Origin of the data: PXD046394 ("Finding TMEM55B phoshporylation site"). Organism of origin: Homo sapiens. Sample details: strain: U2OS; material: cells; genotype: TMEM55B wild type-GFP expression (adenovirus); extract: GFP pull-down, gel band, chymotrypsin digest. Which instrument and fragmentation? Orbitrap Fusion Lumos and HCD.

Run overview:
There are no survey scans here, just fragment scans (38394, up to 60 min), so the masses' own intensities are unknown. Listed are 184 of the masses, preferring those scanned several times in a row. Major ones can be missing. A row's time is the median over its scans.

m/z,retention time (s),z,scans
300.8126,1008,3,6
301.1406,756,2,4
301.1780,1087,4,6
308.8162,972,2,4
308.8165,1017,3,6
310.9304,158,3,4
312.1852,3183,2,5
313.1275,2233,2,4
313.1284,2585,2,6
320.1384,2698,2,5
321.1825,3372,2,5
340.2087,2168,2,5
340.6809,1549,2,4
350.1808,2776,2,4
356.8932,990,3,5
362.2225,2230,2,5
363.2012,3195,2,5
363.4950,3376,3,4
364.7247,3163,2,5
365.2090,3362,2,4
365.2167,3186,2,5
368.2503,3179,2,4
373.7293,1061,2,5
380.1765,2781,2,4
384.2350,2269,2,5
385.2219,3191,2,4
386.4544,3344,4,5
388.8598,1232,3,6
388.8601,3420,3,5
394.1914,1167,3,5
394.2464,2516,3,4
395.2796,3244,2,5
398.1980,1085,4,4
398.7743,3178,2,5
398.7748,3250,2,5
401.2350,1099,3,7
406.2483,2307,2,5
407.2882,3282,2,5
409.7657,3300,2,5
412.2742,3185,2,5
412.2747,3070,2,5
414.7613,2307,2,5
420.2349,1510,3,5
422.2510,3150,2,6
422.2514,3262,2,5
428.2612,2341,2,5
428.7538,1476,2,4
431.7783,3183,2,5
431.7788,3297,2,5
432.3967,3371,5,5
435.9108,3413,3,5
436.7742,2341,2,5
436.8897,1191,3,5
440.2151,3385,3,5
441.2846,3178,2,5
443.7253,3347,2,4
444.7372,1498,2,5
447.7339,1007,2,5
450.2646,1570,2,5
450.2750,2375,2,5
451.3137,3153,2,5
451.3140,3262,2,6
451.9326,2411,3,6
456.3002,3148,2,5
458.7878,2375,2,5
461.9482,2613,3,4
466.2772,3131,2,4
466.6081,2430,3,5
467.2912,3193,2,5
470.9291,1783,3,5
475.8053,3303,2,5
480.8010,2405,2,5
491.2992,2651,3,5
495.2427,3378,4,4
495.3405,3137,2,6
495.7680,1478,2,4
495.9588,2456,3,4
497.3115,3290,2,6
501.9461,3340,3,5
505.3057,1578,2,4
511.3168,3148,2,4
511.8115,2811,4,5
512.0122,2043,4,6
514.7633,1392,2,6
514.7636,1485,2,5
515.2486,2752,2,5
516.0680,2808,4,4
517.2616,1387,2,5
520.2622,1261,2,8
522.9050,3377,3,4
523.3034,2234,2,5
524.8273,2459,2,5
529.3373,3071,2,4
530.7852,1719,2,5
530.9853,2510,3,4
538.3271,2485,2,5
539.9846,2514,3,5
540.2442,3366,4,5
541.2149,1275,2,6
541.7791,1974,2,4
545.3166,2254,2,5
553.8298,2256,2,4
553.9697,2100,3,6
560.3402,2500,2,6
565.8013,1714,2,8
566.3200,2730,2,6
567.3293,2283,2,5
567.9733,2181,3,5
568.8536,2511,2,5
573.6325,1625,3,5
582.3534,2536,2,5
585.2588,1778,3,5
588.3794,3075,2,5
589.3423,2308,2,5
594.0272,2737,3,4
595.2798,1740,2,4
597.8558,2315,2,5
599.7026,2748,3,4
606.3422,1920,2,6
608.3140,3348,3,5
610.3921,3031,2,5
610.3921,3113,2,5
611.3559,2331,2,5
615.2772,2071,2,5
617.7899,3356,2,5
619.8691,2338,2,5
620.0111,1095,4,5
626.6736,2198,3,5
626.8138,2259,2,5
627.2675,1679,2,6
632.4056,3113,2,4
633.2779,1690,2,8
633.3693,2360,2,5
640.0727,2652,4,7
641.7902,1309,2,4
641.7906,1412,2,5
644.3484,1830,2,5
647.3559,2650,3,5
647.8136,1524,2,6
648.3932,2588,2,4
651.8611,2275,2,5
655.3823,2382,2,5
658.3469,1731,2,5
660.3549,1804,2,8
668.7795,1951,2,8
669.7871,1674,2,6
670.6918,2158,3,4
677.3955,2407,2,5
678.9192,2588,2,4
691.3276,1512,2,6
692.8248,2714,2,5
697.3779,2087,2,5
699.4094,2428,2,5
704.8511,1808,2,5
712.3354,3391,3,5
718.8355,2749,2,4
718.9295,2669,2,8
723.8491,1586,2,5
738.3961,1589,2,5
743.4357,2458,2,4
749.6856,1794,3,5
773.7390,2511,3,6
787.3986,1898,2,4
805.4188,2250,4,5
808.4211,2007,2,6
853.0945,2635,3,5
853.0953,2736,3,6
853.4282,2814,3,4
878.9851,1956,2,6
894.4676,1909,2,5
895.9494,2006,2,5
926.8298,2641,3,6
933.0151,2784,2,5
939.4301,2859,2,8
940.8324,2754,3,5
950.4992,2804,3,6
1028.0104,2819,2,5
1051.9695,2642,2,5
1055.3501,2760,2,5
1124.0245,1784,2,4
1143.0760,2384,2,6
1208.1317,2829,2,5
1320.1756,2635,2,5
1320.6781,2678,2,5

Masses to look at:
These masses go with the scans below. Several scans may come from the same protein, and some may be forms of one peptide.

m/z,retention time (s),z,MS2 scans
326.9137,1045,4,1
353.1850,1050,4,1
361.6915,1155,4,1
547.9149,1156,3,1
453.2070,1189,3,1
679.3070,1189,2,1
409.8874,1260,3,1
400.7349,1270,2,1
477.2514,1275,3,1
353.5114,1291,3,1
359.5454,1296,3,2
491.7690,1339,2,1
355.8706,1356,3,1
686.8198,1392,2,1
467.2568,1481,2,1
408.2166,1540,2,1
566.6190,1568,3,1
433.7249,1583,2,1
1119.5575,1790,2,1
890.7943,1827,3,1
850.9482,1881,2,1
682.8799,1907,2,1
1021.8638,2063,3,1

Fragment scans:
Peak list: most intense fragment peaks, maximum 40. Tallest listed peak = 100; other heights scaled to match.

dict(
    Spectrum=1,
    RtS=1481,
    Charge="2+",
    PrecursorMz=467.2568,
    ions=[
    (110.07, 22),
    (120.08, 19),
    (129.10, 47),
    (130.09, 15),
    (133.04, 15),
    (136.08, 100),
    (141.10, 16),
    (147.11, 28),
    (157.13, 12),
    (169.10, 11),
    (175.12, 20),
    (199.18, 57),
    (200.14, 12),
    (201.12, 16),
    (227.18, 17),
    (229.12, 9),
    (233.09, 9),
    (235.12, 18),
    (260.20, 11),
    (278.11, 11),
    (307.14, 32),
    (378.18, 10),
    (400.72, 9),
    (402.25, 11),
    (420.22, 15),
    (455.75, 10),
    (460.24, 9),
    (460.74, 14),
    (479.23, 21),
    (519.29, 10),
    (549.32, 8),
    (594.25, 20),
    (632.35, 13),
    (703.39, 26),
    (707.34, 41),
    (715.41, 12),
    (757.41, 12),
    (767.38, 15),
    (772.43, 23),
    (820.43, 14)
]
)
Call: ILLDTAC(cam)K
Probability correct: 0.99
Protein: WD repeat-containing protein 81 (WDR81, Q562E7)
Peak identities:
m/z 129.10: y1-18
m/z 130.09: y1-17
m/z 133.04: imm(C(cam))
m/z 147.11: y1
m/z 199.18: a2
m/z 227.18: b2
m/z 307.14: y2
m/z 378.18: y3
m/z 479.23: y4
m/z 594.25: y5
m/z 707.34: y6
m/z 820.43: y7
Further peaks fit a co-eluting peptide: YNIPHGPVVGSTR/3 at m/z 466.25, with y1 175.12, b2 278.11, y4 420.22, y5 519.29, y7 715.41, y8 772.43

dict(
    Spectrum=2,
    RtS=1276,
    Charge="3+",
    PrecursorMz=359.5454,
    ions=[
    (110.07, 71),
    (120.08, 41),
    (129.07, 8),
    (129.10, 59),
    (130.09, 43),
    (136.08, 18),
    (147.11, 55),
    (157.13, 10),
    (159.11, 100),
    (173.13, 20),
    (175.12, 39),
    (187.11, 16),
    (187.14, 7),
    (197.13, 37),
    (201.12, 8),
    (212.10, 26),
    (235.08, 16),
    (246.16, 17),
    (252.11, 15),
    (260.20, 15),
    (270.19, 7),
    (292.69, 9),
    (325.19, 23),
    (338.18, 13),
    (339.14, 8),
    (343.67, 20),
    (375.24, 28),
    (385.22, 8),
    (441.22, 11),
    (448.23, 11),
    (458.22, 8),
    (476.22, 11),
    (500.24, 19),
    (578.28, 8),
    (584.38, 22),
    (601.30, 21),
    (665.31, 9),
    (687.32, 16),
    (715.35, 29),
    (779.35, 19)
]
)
Call: QLNHPNIIK
Probability correct: 0.99
Protein: Serine/threonine-protein kinase Nek6 (NEK6, Q9HC98)
Peak identities:
m/z 110.07: imm(H)
m/z 129.10: y1-18
m/z 130.09: y1-17
m/z 147.11: y1
m/z 187.14: y3^2
m/z 260.20: y2
m/z 292.69: y5^2
m/z 325.19: int(PNI)
m/z 338.18: b3-18
m/z 343.67: b6-18^2
m/z 476.22: b4-17
m/z 584.38: y5
m/z 687.32: b6-17
Further peaks fit a co-eluting peptide: LSVNSHFM(ox)K/3 at m/z 360.18, with b2 201.12, y3 441.22, y4 578.28, y5 665.31, y6 779.35

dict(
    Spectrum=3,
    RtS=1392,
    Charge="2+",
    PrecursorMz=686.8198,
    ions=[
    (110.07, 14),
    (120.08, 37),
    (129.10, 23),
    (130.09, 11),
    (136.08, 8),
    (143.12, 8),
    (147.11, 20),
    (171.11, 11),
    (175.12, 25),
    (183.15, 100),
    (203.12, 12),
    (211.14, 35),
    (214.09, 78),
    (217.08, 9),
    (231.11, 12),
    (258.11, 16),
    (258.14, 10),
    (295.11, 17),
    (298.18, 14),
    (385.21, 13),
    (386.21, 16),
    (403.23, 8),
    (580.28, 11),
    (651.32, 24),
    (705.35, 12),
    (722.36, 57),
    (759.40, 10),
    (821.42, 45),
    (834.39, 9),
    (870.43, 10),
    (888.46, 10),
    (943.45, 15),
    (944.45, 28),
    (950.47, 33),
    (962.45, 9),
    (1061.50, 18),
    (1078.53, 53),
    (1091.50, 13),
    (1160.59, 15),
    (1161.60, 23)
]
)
Call: FM(ox)QEVAAQNYR
Probability correct: 0.99
Protein: WD repeat-containing protein 81 (WDR81, Q562E7)
Peak identities:
m/z 120.08: imm(F)
m/z 136.08: imm(Y)
m/z 175.12: y1
m/z 231.11: b2-64
m/z 295.11: b2
m/z 580.28: y4
m/z 651.32: y5
m/z 722.36: y6
m/z 821.42: y7
m/z 950.47: y8
m/z 1061.50: y9-17
m/z 1078.53: y9

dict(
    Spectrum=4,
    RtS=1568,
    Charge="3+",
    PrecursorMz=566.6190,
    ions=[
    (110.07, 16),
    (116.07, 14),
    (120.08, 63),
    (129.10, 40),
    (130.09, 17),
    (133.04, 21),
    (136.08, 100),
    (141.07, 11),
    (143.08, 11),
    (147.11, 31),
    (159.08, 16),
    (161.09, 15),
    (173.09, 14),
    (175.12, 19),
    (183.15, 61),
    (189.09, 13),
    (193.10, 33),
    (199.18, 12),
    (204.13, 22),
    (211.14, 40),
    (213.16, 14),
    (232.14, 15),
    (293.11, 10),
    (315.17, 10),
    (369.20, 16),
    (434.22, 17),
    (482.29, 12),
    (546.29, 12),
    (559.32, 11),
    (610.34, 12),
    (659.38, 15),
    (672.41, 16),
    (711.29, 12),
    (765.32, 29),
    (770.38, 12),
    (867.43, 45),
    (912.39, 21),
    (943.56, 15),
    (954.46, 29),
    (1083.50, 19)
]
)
Call: PLIGAYESPC(cam)QLHGR
Probability correct: 0.99
Protein: WD repeat-containing protein 81 (WDR81, Q562E7)
Peak identities:
m/z 110.07: imm(H)
m/z 133.04: imm(C(cam))
m/z 136.08: imm(Y)
m/z 175.12: y1
m/z 183.15: a2
m/z 211.14: b2
m/z 232.14: y2
m/z 293.11: int(YE)
m/z 369.20: y3
m/z 434.22: y7^2
m/z 482.29: y4
m/z 610.34: y5
m/z 770.38: y6
m/z 867.43: y7
m/z 954.46: y8
m/z 1083.50: y9

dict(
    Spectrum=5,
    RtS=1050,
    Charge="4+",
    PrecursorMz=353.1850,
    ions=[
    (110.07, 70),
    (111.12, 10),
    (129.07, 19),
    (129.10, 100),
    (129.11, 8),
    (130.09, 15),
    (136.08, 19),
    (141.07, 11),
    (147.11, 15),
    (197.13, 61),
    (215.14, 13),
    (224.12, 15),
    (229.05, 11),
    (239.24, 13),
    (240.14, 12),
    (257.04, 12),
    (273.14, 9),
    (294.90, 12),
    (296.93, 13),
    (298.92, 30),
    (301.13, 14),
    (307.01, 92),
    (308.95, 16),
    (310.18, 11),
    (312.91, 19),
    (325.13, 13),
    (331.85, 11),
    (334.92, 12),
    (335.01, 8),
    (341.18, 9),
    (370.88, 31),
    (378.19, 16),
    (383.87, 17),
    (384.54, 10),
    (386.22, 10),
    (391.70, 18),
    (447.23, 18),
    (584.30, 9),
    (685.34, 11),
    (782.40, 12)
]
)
Call: ELEQKPTHHYK
Probability correct: 0.99
Protein: WD repeat-containing protein 81 (WDR81, Q562E7)
Peak identities:
m/z 110.07: imm(H)
m/z 129.10: y1-18
m/z 130.09: y1-17
m/z 136.08: imm(Y)
m/z 147.11: y1
m/z 215.14: a2
m/z 224.12: y3^2
m/z 310.18: y2
m/z 391.70: y6^2
m/z 447.23: y3
m/z 584.30: y4
m/z 685.34: y5
m/z 782.40: y6

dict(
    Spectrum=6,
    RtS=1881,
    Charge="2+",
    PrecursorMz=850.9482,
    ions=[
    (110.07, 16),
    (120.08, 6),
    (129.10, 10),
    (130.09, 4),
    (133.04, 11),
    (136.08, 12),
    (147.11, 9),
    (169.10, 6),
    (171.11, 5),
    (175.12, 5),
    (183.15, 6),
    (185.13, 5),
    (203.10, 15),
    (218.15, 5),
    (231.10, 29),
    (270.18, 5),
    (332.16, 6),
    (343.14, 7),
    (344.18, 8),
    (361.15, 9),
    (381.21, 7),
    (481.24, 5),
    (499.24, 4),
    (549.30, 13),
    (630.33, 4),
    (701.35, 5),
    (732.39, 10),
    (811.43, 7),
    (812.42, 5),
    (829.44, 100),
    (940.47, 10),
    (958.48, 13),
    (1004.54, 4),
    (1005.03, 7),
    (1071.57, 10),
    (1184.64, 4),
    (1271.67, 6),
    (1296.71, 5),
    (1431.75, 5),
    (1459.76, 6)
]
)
Call: IGVC(cam)SLLEPPSQATTK
Probability correct: 0.99
Protein: WD repeat-containing protein 81 (WDR81, Q562E7)
Peak identities:
m/z 129.10: y1-18
m/z 130.09: y1-17
m/z 133.04: imm(C(cam))
m/z 147.11: y1
m/z 171.11: b2
m/z 203.10: int(TT)
m/z 270.18: b3
m/z 343.14: int(C(cam)SL-18)
m/z 361.15: int(C(cam)SL)
m/z 481.24: int(PPSQA)
m/z 499.24: b5-18
m/z 630.33: b6
m/z 732.39: y7
m/z 811.43: y8-18
m/z 812.42: y8-17
m/z 829.44: y8
m/z 940.47: y9-18
m/z 958.48: y9
m/z 1071.57: y10
m/z 1184.64: y11
m/z 1271.67: y12

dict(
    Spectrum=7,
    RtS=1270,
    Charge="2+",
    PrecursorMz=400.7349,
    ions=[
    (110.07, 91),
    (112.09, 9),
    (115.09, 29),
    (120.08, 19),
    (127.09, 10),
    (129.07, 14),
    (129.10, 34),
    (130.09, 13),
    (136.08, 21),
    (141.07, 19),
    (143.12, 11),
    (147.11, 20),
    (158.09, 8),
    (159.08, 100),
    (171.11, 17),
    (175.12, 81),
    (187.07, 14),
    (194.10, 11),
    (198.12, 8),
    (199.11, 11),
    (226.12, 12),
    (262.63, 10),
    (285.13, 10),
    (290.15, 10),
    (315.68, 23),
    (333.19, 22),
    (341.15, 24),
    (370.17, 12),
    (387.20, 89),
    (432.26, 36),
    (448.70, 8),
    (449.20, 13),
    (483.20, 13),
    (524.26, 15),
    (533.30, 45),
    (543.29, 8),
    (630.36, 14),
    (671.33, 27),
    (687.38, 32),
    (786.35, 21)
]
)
Call: LGPTVASR
Probability correct: 0.99
Protein: WD repeat-containing protein 81 (WDR81, Q562E7)
Peak identities:
m/z 112.09: imm(R-17)
m/z 143.12: a2
m/z 158.09: y1-17
m/z 171.11: b2
m/z 175.12: y1
m/z 315.68: y6^2
m/z 333.19: y3
m/z 432.26: y4
m/z 533.30: y5
m/z 630.36: y6
m/z 687.38: y7
Further peaks fit a co-eluting peptide: DAPQDFHPDR/3 at m/z 399.85, with b2 187.07, y2 290.15, y3 387.20, y4 524.26, y5 671.33, y6 786.35

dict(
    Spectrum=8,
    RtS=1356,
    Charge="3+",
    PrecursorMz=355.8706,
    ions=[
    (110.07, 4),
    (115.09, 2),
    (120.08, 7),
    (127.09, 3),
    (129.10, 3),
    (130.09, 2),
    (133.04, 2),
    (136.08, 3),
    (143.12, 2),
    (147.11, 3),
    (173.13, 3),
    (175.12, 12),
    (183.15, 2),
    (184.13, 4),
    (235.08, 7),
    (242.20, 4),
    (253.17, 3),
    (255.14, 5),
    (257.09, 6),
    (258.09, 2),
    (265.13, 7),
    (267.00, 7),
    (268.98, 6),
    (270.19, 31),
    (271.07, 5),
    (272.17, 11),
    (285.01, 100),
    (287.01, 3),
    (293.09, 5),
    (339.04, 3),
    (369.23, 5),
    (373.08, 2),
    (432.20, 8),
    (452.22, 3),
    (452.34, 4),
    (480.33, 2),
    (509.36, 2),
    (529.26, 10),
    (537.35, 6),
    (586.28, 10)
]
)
Call: RLPLGPC(cam)PR
Probability correct: 0.99
Protein: WD repeat-containing protein 81 (WDR81, Q562E7)
Peak identities:
m/z 127.09: b2-17^2
m/z 133.04: imm(C(cam))
m/z 175.12: y1
m/z 184.13: b3^2
m/z 242.20: a2
m/z 253.17: b2-17
m/z 255.14: y2-17
m/z 265.13: y4^2
m/z 270.19: b2
m/z 272.17: y2
m/z 432.20: y3
m/z 452.34: a4
m/z 480.33: b4
m/z 509.36: a5
m/z 529.26: y4
m/z 537.35: b5
m/z 586.28: y5

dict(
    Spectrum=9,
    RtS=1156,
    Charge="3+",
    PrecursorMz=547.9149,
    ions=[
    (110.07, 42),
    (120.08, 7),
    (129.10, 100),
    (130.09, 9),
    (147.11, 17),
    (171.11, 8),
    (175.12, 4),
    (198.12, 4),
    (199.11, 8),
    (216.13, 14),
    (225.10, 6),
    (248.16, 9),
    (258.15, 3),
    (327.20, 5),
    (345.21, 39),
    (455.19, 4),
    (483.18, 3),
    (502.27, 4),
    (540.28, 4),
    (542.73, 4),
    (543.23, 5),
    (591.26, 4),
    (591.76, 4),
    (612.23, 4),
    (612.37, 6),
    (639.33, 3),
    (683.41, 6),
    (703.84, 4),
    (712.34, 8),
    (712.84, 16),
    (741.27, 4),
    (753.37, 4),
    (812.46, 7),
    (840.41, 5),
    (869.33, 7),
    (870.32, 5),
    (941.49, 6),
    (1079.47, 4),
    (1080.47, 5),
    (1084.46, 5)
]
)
Call: HSANMNFSNHNNVR
Probability correct: 0.90
Protein: Erbin (ERBIN, Q96RT1)
Peak identities:
m/z 110.07: imm(H)
m/z 120.08: imm(F)
m/z 175.12: y1
m/z 225.10: b2
m/z 502.27: y4
m/z 639.33: y5
m/z 753.37: y6
m/z 840.41: y7
Further peaks fit a co-eluting peptide: SKTEDHEEAGPLPTK/3 at m/z 546.94, with y1 147.11, b2 216.13, y2 248.16, y3 345.21, y6 612.37, y7 683.41, y9 941.49, b10 1084.46

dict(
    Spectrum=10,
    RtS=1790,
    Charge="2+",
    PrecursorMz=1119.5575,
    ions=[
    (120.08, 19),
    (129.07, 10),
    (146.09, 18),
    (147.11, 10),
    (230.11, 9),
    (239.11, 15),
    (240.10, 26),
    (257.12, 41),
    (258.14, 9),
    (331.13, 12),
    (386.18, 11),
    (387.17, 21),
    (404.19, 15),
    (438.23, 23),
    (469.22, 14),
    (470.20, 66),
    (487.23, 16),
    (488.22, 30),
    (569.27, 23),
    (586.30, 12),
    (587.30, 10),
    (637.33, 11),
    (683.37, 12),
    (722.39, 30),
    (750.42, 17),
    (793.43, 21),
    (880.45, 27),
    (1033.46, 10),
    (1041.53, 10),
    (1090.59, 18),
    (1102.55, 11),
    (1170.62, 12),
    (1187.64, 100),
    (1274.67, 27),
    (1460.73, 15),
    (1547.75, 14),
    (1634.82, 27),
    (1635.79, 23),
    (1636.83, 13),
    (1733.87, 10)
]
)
Call: QQFTVSSGESPPLSAGNIYQK
Probability correct: 0.99
Protein: WD repeat-containing protein 81 (WDR81, Q562E7)
Peak identities:
m/z 120.08: imm(F)
m/z 129.07: int(AG)
m/z 147.11: y1
m/z 239.11: b2-18
m/z 240.10: b2-17
m/z 257.12: b2
m/z 258.14: y2-17
m/z 386.18: b3-18
m/z 387.17: b3-17
m/z 404.19: b3
m/z 438.23: y3
m/z 487.23: b4-18
m/z 488.22: b4-17
m/z 586.30: b5-18
m/z 722.39: y6
m/z 793.43: y7
m/z 880.45: y8
m/z 1033.46: b10-18
m/z 1090.59: y10
m/z 1170.62: y11-17
m/z 1187.64: y11
m/z 1274.67: y12
m/z 1460.73: y14
m/z 1547.75: y15
m/z 1634.82: y16
m/z 1733.87: y17

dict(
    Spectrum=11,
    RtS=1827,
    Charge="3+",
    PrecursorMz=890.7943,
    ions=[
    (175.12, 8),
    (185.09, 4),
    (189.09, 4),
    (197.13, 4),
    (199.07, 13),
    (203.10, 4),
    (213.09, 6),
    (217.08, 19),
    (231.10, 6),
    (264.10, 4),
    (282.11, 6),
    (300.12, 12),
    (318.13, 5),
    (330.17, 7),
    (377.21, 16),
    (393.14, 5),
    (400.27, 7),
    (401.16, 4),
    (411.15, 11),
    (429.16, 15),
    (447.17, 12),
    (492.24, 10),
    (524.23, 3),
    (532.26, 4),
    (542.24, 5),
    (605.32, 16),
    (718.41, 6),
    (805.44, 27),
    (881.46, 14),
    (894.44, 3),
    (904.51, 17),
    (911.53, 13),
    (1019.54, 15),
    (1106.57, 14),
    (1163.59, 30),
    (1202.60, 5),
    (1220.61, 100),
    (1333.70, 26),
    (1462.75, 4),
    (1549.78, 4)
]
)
Call: unknown

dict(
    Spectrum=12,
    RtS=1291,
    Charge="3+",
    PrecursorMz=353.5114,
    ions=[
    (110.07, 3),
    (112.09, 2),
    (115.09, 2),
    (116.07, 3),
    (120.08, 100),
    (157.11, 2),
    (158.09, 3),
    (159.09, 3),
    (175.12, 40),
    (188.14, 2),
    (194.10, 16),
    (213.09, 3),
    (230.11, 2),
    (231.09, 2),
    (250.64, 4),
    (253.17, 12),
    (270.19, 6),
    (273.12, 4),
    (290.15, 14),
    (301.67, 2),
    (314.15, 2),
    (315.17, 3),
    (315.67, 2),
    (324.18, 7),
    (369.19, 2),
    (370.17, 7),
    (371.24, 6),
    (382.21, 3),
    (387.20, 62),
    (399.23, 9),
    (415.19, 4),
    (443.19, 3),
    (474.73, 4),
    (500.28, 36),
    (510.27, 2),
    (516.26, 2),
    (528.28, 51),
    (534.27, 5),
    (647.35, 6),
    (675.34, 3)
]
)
Call: VWSC(cam)HTLR
Probability correct: 0.60
Protein: NEDD4-like E3 ubiquitin-protein ligase WWP2 (WWP2, O00308), if the peptide is right
Peak identities:
m/z 110.07: imm(H)
m/z 112.09: imm(R-17)
m/z 157.11: y1-18
m/z 158.09: y1-17
m/z 159.09: imm(W)
m/z 175.12: y1
m/z 270.19: y2-18
m/z 371.24: y3-18

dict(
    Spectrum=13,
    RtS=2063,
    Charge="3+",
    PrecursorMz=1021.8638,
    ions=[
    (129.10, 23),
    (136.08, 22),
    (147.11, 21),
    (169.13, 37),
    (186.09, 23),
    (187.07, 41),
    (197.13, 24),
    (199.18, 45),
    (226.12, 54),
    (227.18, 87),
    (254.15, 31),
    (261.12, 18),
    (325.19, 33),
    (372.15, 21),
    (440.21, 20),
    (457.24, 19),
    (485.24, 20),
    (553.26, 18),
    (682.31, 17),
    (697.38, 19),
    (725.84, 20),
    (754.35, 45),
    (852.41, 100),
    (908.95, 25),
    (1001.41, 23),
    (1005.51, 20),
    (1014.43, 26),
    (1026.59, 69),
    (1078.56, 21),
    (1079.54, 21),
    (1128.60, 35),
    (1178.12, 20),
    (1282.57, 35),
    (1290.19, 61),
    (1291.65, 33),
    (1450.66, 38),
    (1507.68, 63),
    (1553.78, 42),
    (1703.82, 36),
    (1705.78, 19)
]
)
Call: GEGQLPQVVFSDGQQRPVDPALLDELQK
Probability correct: 0.60
Protein: WD repeat-containing protein 81 (WDR81, Q562E7), if the peptide is right
Peak identities:
m/z 129.10: y1-18
m/z 147.11: y1
m/z 187.07: b2
m/z 372.15: b4
m/z 457.24: a5
m/z 485.24: b5
m/z 1026.59: y9
m/z 1078.56: y19^2
m/z 1290.19: y23^2
Further peaks fit a co-eluting peptide: LILPVGPAGGNQMLEQYDK/2 at m/z 1022.03, with b2 227.18, y5 682.31, y11 1282.57, y14 1507.68, y16 1703.82

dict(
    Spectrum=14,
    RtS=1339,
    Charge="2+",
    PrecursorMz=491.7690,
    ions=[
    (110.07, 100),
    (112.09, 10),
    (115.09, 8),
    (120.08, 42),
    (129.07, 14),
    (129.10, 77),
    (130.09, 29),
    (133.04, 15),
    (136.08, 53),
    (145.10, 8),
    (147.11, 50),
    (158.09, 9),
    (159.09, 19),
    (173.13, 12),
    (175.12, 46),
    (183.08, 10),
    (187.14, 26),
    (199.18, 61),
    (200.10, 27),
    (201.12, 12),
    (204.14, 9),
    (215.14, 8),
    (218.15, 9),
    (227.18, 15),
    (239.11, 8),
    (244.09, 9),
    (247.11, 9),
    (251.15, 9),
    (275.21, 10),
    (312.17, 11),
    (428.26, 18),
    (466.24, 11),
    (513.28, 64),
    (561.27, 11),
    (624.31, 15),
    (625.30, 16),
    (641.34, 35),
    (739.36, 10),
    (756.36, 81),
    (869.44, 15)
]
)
Call: LLDQPSGPR
Probability correct: 0.99
Protein: Neurogenic locus notch homolog protein 3 (NOTCH3, Q9UM47)
Peak identities:
m/z 112.09: imm(R-17)
m/z 158.09: y1-17
m/z 175.12: y1
m/z 199.18: a2
m/z 200.10: y4-17^2
m/z 227.18: b2
m/z 312.17: y3-17
m/z 513.28: y5
m/z 624.31: y6-17
m/z 641.34: y6
m/z 756.36: y7
m/z 869.44: y8

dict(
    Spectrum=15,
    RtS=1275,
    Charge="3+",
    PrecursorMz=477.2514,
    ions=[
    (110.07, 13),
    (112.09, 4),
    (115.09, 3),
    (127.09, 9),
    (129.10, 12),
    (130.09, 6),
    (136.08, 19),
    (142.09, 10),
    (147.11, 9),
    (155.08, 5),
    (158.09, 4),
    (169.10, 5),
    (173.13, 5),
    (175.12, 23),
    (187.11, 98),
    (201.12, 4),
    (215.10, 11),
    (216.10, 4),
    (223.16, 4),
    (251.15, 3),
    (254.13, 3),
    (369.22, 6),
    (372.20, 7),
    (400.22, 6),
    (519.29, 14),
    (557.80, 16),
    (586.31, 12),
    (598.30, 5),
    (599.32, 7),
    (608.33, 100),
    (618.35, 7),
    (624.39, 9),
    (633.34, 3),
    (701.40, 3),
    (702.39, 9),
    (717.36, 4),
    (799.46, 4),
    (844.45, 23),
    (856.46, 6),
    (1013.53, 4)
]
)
Call: DVTNRPEVGSTVR
Probability correct: 0.99
Protein: Chaperone Ric-8B (RIC8B, Q9NVN3)
Peak identities:
m/z 112.09: imm(R-17)
m/z 158.09: y1-17
m/z 173.13: int(VT-28)
m/z 175.12: y1
m/z 187.11: a2
m/z 201.12: int(VT)
m/z 215.10: b2
m/z 216.10: int(TN)
m/z 372.20: int(TNR)
m/z 519.29: y5
m/z 557.80: y10^2
m/z 599.32: y11-18^2
m/z 608.33: y11^2
m/z 618.35: y6
m/z 844.45: y8

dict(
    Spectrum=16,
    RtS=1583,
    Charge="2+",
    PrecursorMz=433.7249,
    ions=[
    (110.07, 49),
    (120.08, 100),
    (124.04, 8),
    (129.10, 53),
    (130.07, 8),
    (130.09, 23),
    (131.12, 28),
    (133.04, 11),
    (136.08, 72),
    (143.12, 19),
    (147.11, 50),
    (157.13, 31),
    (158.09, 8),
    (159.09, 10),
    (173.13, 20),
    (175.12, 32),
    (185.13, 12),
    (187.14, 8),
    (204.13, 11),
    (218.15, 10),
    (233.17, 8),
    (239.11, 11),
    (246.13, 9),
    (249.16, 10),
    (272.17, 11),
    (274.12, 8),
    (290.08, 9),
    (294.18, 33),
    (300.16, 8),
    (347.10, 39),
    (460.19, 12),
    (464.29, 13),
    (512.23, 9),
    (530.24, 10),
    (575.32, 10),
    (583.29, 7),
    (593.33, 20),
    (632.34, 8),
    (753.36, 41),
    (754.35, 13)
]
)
Call: LC(cam)EGIFK
Probability correct: 0.99
Protein: Chaperone Ric-8B (RIC8B, Q9NVN3)
Peak identities:
m/z 120.08: imm(F)
m/z 129.10: y1-18
m/z 130.09: y1-17
m/z 133.04: imm(C(cam))
m/z 147.11: y1
m/z 246.13: a2
m/z 274.12: b2
m/z 294.18: y2
m/z 300.16: int(EGI)
m/z 347.10: int(C(cam)EG)
m/z 460.19: b4
m/z 464.29: y4
m/z 575.32: y5-18
m/z 593.33: y5
m/z 753.36: y6

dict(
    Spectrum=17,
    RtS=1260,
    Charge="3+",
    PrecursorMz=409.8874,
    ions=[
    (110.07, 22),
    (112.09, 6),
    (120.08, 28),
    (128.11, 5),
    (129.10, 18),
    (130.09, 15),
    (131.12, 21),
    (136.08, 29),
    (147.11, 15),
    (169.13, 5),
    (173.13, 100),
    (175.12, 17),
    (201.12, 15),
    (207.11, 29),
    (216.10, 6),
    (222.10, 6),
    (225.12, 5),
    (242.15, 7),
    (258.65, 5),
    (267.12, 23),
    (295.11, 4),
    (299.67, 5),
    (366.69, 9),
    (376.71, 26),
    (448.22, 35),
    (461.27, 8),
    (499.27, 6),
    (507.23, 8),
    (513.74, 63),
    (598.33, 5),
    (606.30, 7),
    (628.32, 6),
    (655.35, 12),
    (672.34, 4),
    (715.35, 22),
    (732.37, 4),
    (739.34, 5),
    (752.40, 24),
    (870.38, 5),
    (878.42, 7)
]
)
Call: LQSFPGHSGAVK
Probability correct: 0.99
Protein: WD repeat-containing protein 81 (WDR81, Q562E7)
Peak identities:
m/z 110.07: imm(H)
m/z 120.08: imm(F)
m/z 129.10: y1-18
m/z 130.09: y1-17
m/z 147.11: y1
m/z 216.10: int(SGA)
m/z 225.12: b2-17
m/z 242.15: b2
m/z 299.67: y6^2
m/z 376.71: y8^2
m/z 461.27: y5
m/z 507.23: int(PGHSGA)
m/z 598.33: y6
m/z 655.35: y7
m/z 752.40: y8

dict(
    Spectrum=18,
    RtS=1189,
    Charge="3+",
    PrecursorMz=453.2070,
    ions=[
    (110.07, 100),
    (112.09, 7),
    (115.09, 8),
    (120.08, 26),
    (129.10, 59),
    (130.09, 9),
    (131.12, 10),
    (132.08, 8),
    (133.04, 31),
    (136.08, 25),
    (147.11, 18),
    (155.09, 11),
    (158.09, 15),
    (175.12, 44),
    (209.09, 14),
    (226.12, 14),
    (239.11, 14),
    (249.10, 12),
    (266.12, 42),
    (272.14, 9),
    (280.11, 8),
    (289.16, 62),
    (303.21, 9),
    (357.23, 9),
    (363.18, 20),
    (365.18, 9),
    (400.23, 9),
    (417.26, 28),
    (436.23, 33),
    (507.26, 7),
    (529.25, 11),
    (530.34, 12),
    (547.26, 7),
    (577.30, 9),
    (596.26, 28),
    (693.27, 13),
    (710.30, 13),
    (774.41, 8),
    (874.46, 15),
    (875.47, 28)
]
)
Call: HQPPSTNC(cam)FGGR
Probability correct: 0.99
Protein: NEDD4-like E3 ubiquitin-protein ligase WWP2 (WWP2, O00308)
Peak identities:
m/z 110.07: imm(H)
m/z 112.09: imm(R-17)
m/z 120.08: imm(F)
m/z 133.04: imm(C(cam))
m/z 158.09: y1-17
m/z 175.12: y1
m/z 226.12: int(QP)
m/z 249.10: b2-17
m/z 266.12: b2
m/z 272.14: y3-17
m/z 289.16: y3
m/z 363.18: b3
m/z 436.23: y4
m/z 529.25: b5-18
m/z 547.26: b5
m/z 596.26: y5
m/z 693.27: y6-17
m/z 710.30: y6

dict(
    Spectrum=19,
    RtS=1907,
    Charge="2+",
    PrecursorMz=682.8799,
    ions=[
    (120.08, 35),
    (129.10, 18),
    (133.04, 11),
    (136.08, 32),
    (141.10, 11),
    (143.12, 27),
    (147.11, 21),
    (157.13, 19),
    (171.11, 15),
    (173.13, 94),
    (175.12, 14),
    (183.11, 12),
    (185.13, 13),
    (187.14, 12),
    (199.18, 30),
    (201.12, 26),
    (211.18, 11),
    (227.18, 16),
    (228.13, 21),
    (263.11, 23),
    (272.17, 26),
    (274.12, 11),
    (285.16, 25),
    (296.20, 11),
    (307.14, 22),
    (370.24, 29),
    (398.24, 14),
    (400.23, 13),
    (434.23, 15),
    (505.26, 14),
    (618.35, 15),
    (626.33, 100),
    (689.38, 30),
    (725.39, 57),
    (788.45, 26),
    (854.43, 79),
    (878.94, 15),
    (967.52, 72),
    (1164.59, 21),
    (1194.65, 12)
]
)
Call: GLGGLLEVPEQPR
Probability correct: 0.99
Protein: WD repeat-containing protein 81 (WDR81, Q562E7)
Peak identities:
m/z 143.12: a2
m/z 171.11: b2
m/z 175.12: y1
m/z 199.18: int(LL-28)
m/z 227.18: int(LL)
m/z 228.13: b3
m/z 272.17: y2
m/z 285.16: b4
m/z 370.24: a5
m/z 398.24: b5
m/z 400.23: y3
m/z 626.33: y5
m/z 725.39: y6
m/z 854.43: y7
m/z 967.52: y8
m/z 1194.65: y11
Further peaks fit a co-eluting peptide: TVDNFVALATGEK/2 at m/z 682.86, with y1 147.11, b2 201.12, y4 434.23, y5 505.26, y6 618.35, y7 689.38, y8 788.45, y11 1164.59

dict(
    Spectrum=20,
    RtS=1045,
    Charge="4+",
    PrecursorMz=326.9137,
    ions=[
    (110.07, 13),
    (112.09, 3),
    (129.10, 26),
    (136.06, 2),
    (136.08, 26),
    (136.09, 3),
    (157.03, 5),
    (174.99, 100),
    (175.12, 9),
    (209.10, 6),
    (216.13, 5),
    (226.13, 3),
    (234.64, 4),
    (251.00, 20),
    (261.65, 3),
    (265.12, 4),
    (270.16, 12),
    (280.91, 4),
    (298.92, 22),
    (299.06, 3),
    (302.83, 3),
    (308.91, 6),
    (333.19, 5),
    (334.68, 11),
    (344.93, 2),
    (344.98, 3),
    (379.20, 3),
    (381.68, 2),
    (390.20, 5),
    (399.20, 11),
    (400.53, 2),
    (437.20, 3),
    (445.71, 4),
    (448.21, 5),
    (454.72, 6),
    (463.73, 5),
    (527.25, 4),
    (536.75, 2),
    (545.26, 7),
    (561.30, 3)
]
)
Call: SKYEEEAHRR
Probability correct: 0.99
Protein: Keratin, type II cytoskeletal 78 (KRT78, Q8N1N4) (or a close relative), a common contaminant
Peak identities:
m/z 110.07: imm(H)
m/z 112.09: imm(R-17)
m/z 136.08: imm(Y)
m/z 175.12: y1
m/z 216.13: b2
m/z 226.13: y3-17^2
m/z 234.64: y3^2
m/z 261.65: y4-17^2
m/z 270.16: y4^2
m/z 334.68: y5^2
m/z 379.20: b3
m/z 390.20: y6-18^2
m/z 399.20: y6^2
m/z 454.72: y7-18^2
m/z 463.73: y7^2
m/z 536.75: y8-17^2
m/z 545.26: y8^2

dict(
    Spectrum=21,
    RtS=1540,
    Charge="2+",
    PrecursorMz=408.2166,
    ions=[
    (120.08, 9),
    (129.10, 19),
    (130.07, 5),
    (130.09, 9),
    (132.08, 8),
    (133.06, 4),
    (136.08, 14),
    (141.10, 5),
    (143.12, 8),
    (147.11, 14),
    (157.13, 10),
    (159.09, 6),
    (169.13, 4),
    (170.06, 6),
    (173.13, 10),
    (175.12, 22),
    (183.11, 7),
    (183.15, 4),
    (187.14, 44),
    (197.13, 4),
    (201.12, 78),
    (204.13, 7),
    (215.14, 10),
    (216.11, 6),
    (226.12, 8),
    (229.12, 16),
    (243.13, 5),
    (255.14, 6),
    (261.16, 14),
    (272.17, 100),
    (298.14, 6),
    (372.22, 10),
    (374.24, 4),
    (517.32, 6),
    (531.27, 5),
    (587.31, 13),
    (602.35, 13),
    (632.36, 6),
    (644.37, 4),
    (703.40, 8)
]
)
Call: DLSIDPR
Probability correct: 0.85
Protein: WD repeat-containing protein 81 (WDR81, Q562E7)
Peak identities:
m/z 175.12: y1
m/z 201.12: a2
m/z 229.12: b2
m/z 255.14: y2-17
m/z 272.17: y2
m/z 298.14: b3-18
m/z 587.31: y5

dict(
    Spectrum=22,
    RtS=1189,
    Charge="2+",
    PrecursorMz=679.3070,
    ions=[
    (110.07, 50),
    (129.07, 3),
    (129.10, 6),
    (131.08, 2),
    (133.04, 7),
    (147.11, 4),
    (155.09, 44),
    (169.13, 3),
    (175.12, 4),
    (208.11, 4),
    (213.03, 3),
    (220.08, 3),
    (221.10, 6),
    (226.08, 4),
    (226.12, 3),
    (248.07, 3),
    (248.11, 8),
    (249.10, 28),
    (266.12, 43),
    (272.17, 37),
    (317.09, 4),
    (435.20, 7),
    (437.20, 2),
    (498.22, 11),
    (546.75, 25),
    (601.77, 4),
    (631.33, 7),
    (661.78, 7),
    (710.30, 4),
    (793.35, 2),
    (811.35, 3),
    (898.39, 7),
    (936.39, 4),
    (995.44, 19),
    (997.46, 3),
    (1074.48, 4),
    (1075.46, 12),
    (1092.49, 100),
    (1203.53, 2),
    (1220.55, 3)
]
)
The same neutral mass as scan 18, at another charge and at about the same time. Shared peaks include that scan's b2, y1 and y6.
Call: HQPPSTNC(cam)FGGR
Probability correct: 0.99
Protein: NEDD4-like E3 ubiquitin-protein ligase WWP2 (WWP2, O00308)
Peak identities:
m/z 110.07: imm(H)
m/z 133.04: imm(C(cam))
m/z 175.12: y1
m/z 226.12: int(QP)
m/z 248.11: b2-18
m/z 249.10: b2-17
m/z 266.12: b2
m/z 498.22: y9^2
m/z 546.75: y10^2
m/z 601.77: y11-18^2
m/z 710.30: y6
m/z 793.35: y7-18
m/z 811.35: y7
m/z 898.39: y8
m/z 995.44: y9
m/z 1074.48: y10-18
m/z 1075.46: y10-17
m/z 1092.49: y10
m/z 1220.55: y11

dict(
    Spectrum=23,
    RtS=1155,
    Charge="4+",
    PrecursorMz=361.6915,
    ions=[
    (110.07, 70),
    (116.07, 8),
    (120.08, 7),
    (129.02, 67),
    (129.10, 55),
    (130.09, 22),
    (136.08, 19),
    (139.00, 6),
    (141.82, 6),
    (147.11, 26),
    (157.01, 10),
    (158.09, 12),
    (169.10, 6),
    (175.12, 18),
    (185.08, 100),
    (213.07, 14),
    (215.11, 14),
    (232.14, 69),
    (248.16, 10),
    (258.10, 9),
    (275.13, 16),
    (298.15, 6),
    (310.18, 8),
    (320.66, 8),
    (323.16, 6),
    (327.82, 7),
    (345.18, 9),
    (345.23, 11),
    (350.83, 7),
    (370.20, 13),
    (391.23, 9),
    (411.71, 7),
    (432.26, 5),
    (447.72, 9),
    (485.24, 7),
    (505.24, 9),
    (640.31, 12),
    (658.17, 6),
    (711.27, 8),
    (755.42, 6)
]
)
Call: KGTESHLSELNTK
Probability correct: 0.90
Protein: Golgin subfamily A member 4 (GOLGA4, Q13439)
Peak identities:
m/z 110.07: imm(H)
m/z 116.07: y2-17^2
m/z 129.10: y1-18
m/z 130.09: y1-17
m/z 147.11: y1
m/z 169.10: b2-17
m/z 248.16: y2
m/z 320.66: b6^2
m/z 345.18: y3-17
m/z 411.71: b8-18^2
m/z 485.24: b9^2
m/z 640.31: b6

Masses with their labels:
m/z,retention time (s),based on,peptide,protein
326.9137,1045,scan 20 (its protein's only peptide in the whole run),SKYEEEAHRR,"KRT78 (or a close relative), a contaminant (rests on one peptide)"
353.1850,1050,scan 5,ELEQKPTHHYK,WDR81
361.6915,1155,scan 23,KGTESHLSELNTK,GOLGA4
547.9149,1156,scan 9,HSANMNFSNHNNVR,ERBIN
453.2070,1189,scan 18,HQPPSTNC(cam)FGGR,WWP2
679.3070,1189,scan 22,HQPPSTNC(cam)FGGR,WWP2
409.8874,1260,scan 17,LQSFPGHSGAVK,WDR81
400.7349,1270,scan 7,LGPTVASR,WDR81
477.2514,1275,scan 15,DVTNRPEVGSTVR,RIC8B
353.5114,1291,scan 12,VWSC(cam)HTLR (uncertain),"WWP2, if the peptide is right"
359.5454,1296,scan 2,QLNHPNIIK,NEK6
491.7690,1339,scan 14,LLDQPSGPR,NOTCH3
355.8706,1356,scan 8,RLPLGPC(cam)PR,WDR81
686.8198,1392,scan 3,FM(ox)QEVAAQNYR,WDR81
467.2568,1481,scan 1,ILLDTAC(cam)K,WDR81
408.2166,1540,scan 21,DLSIDPR,WDR81
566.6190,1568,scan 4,PLIGAYESPC(cam)QLHGR,WDR81
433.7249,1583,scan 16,LC(cam)EGIFK,RIC8B
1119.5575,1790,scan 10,QQFTVSSGESPPLSAGNIYQK,WDR81
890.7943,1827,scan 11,no label,-
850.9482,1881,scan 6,IGVC(cam)SLLEPPSQATTK,WDR81
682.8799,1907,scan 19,GLGGLLEVPEQPR,WDR81
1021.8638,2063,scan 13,GEGQLPQVVFSDGQQRPVDPALLDELQK (uncertain),"WDR81, if the peptide is right"

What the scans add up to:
- Scans 1, 3, 4, 5, 6, 7, 8, 10, 17, 19 and 21: 11 peptides of WD repeat-containing protein 81 (WDR81, Q562E7). These scans cover residues 37-43, 70-78, 138-148, 744-756, 965-979, 1220-1227, 1236-1243, 1263-1283, 1641-1652, 1856-1866 and 1891-1906 of its 1941 residues. Scan 13 may belong here too.
- Scans 15 and 16: 2 peptides of Chaperone Ric-8B (RIC8B, Q9NVN3). These scans cover residues 46-52 and 394-406 of its 520 residues.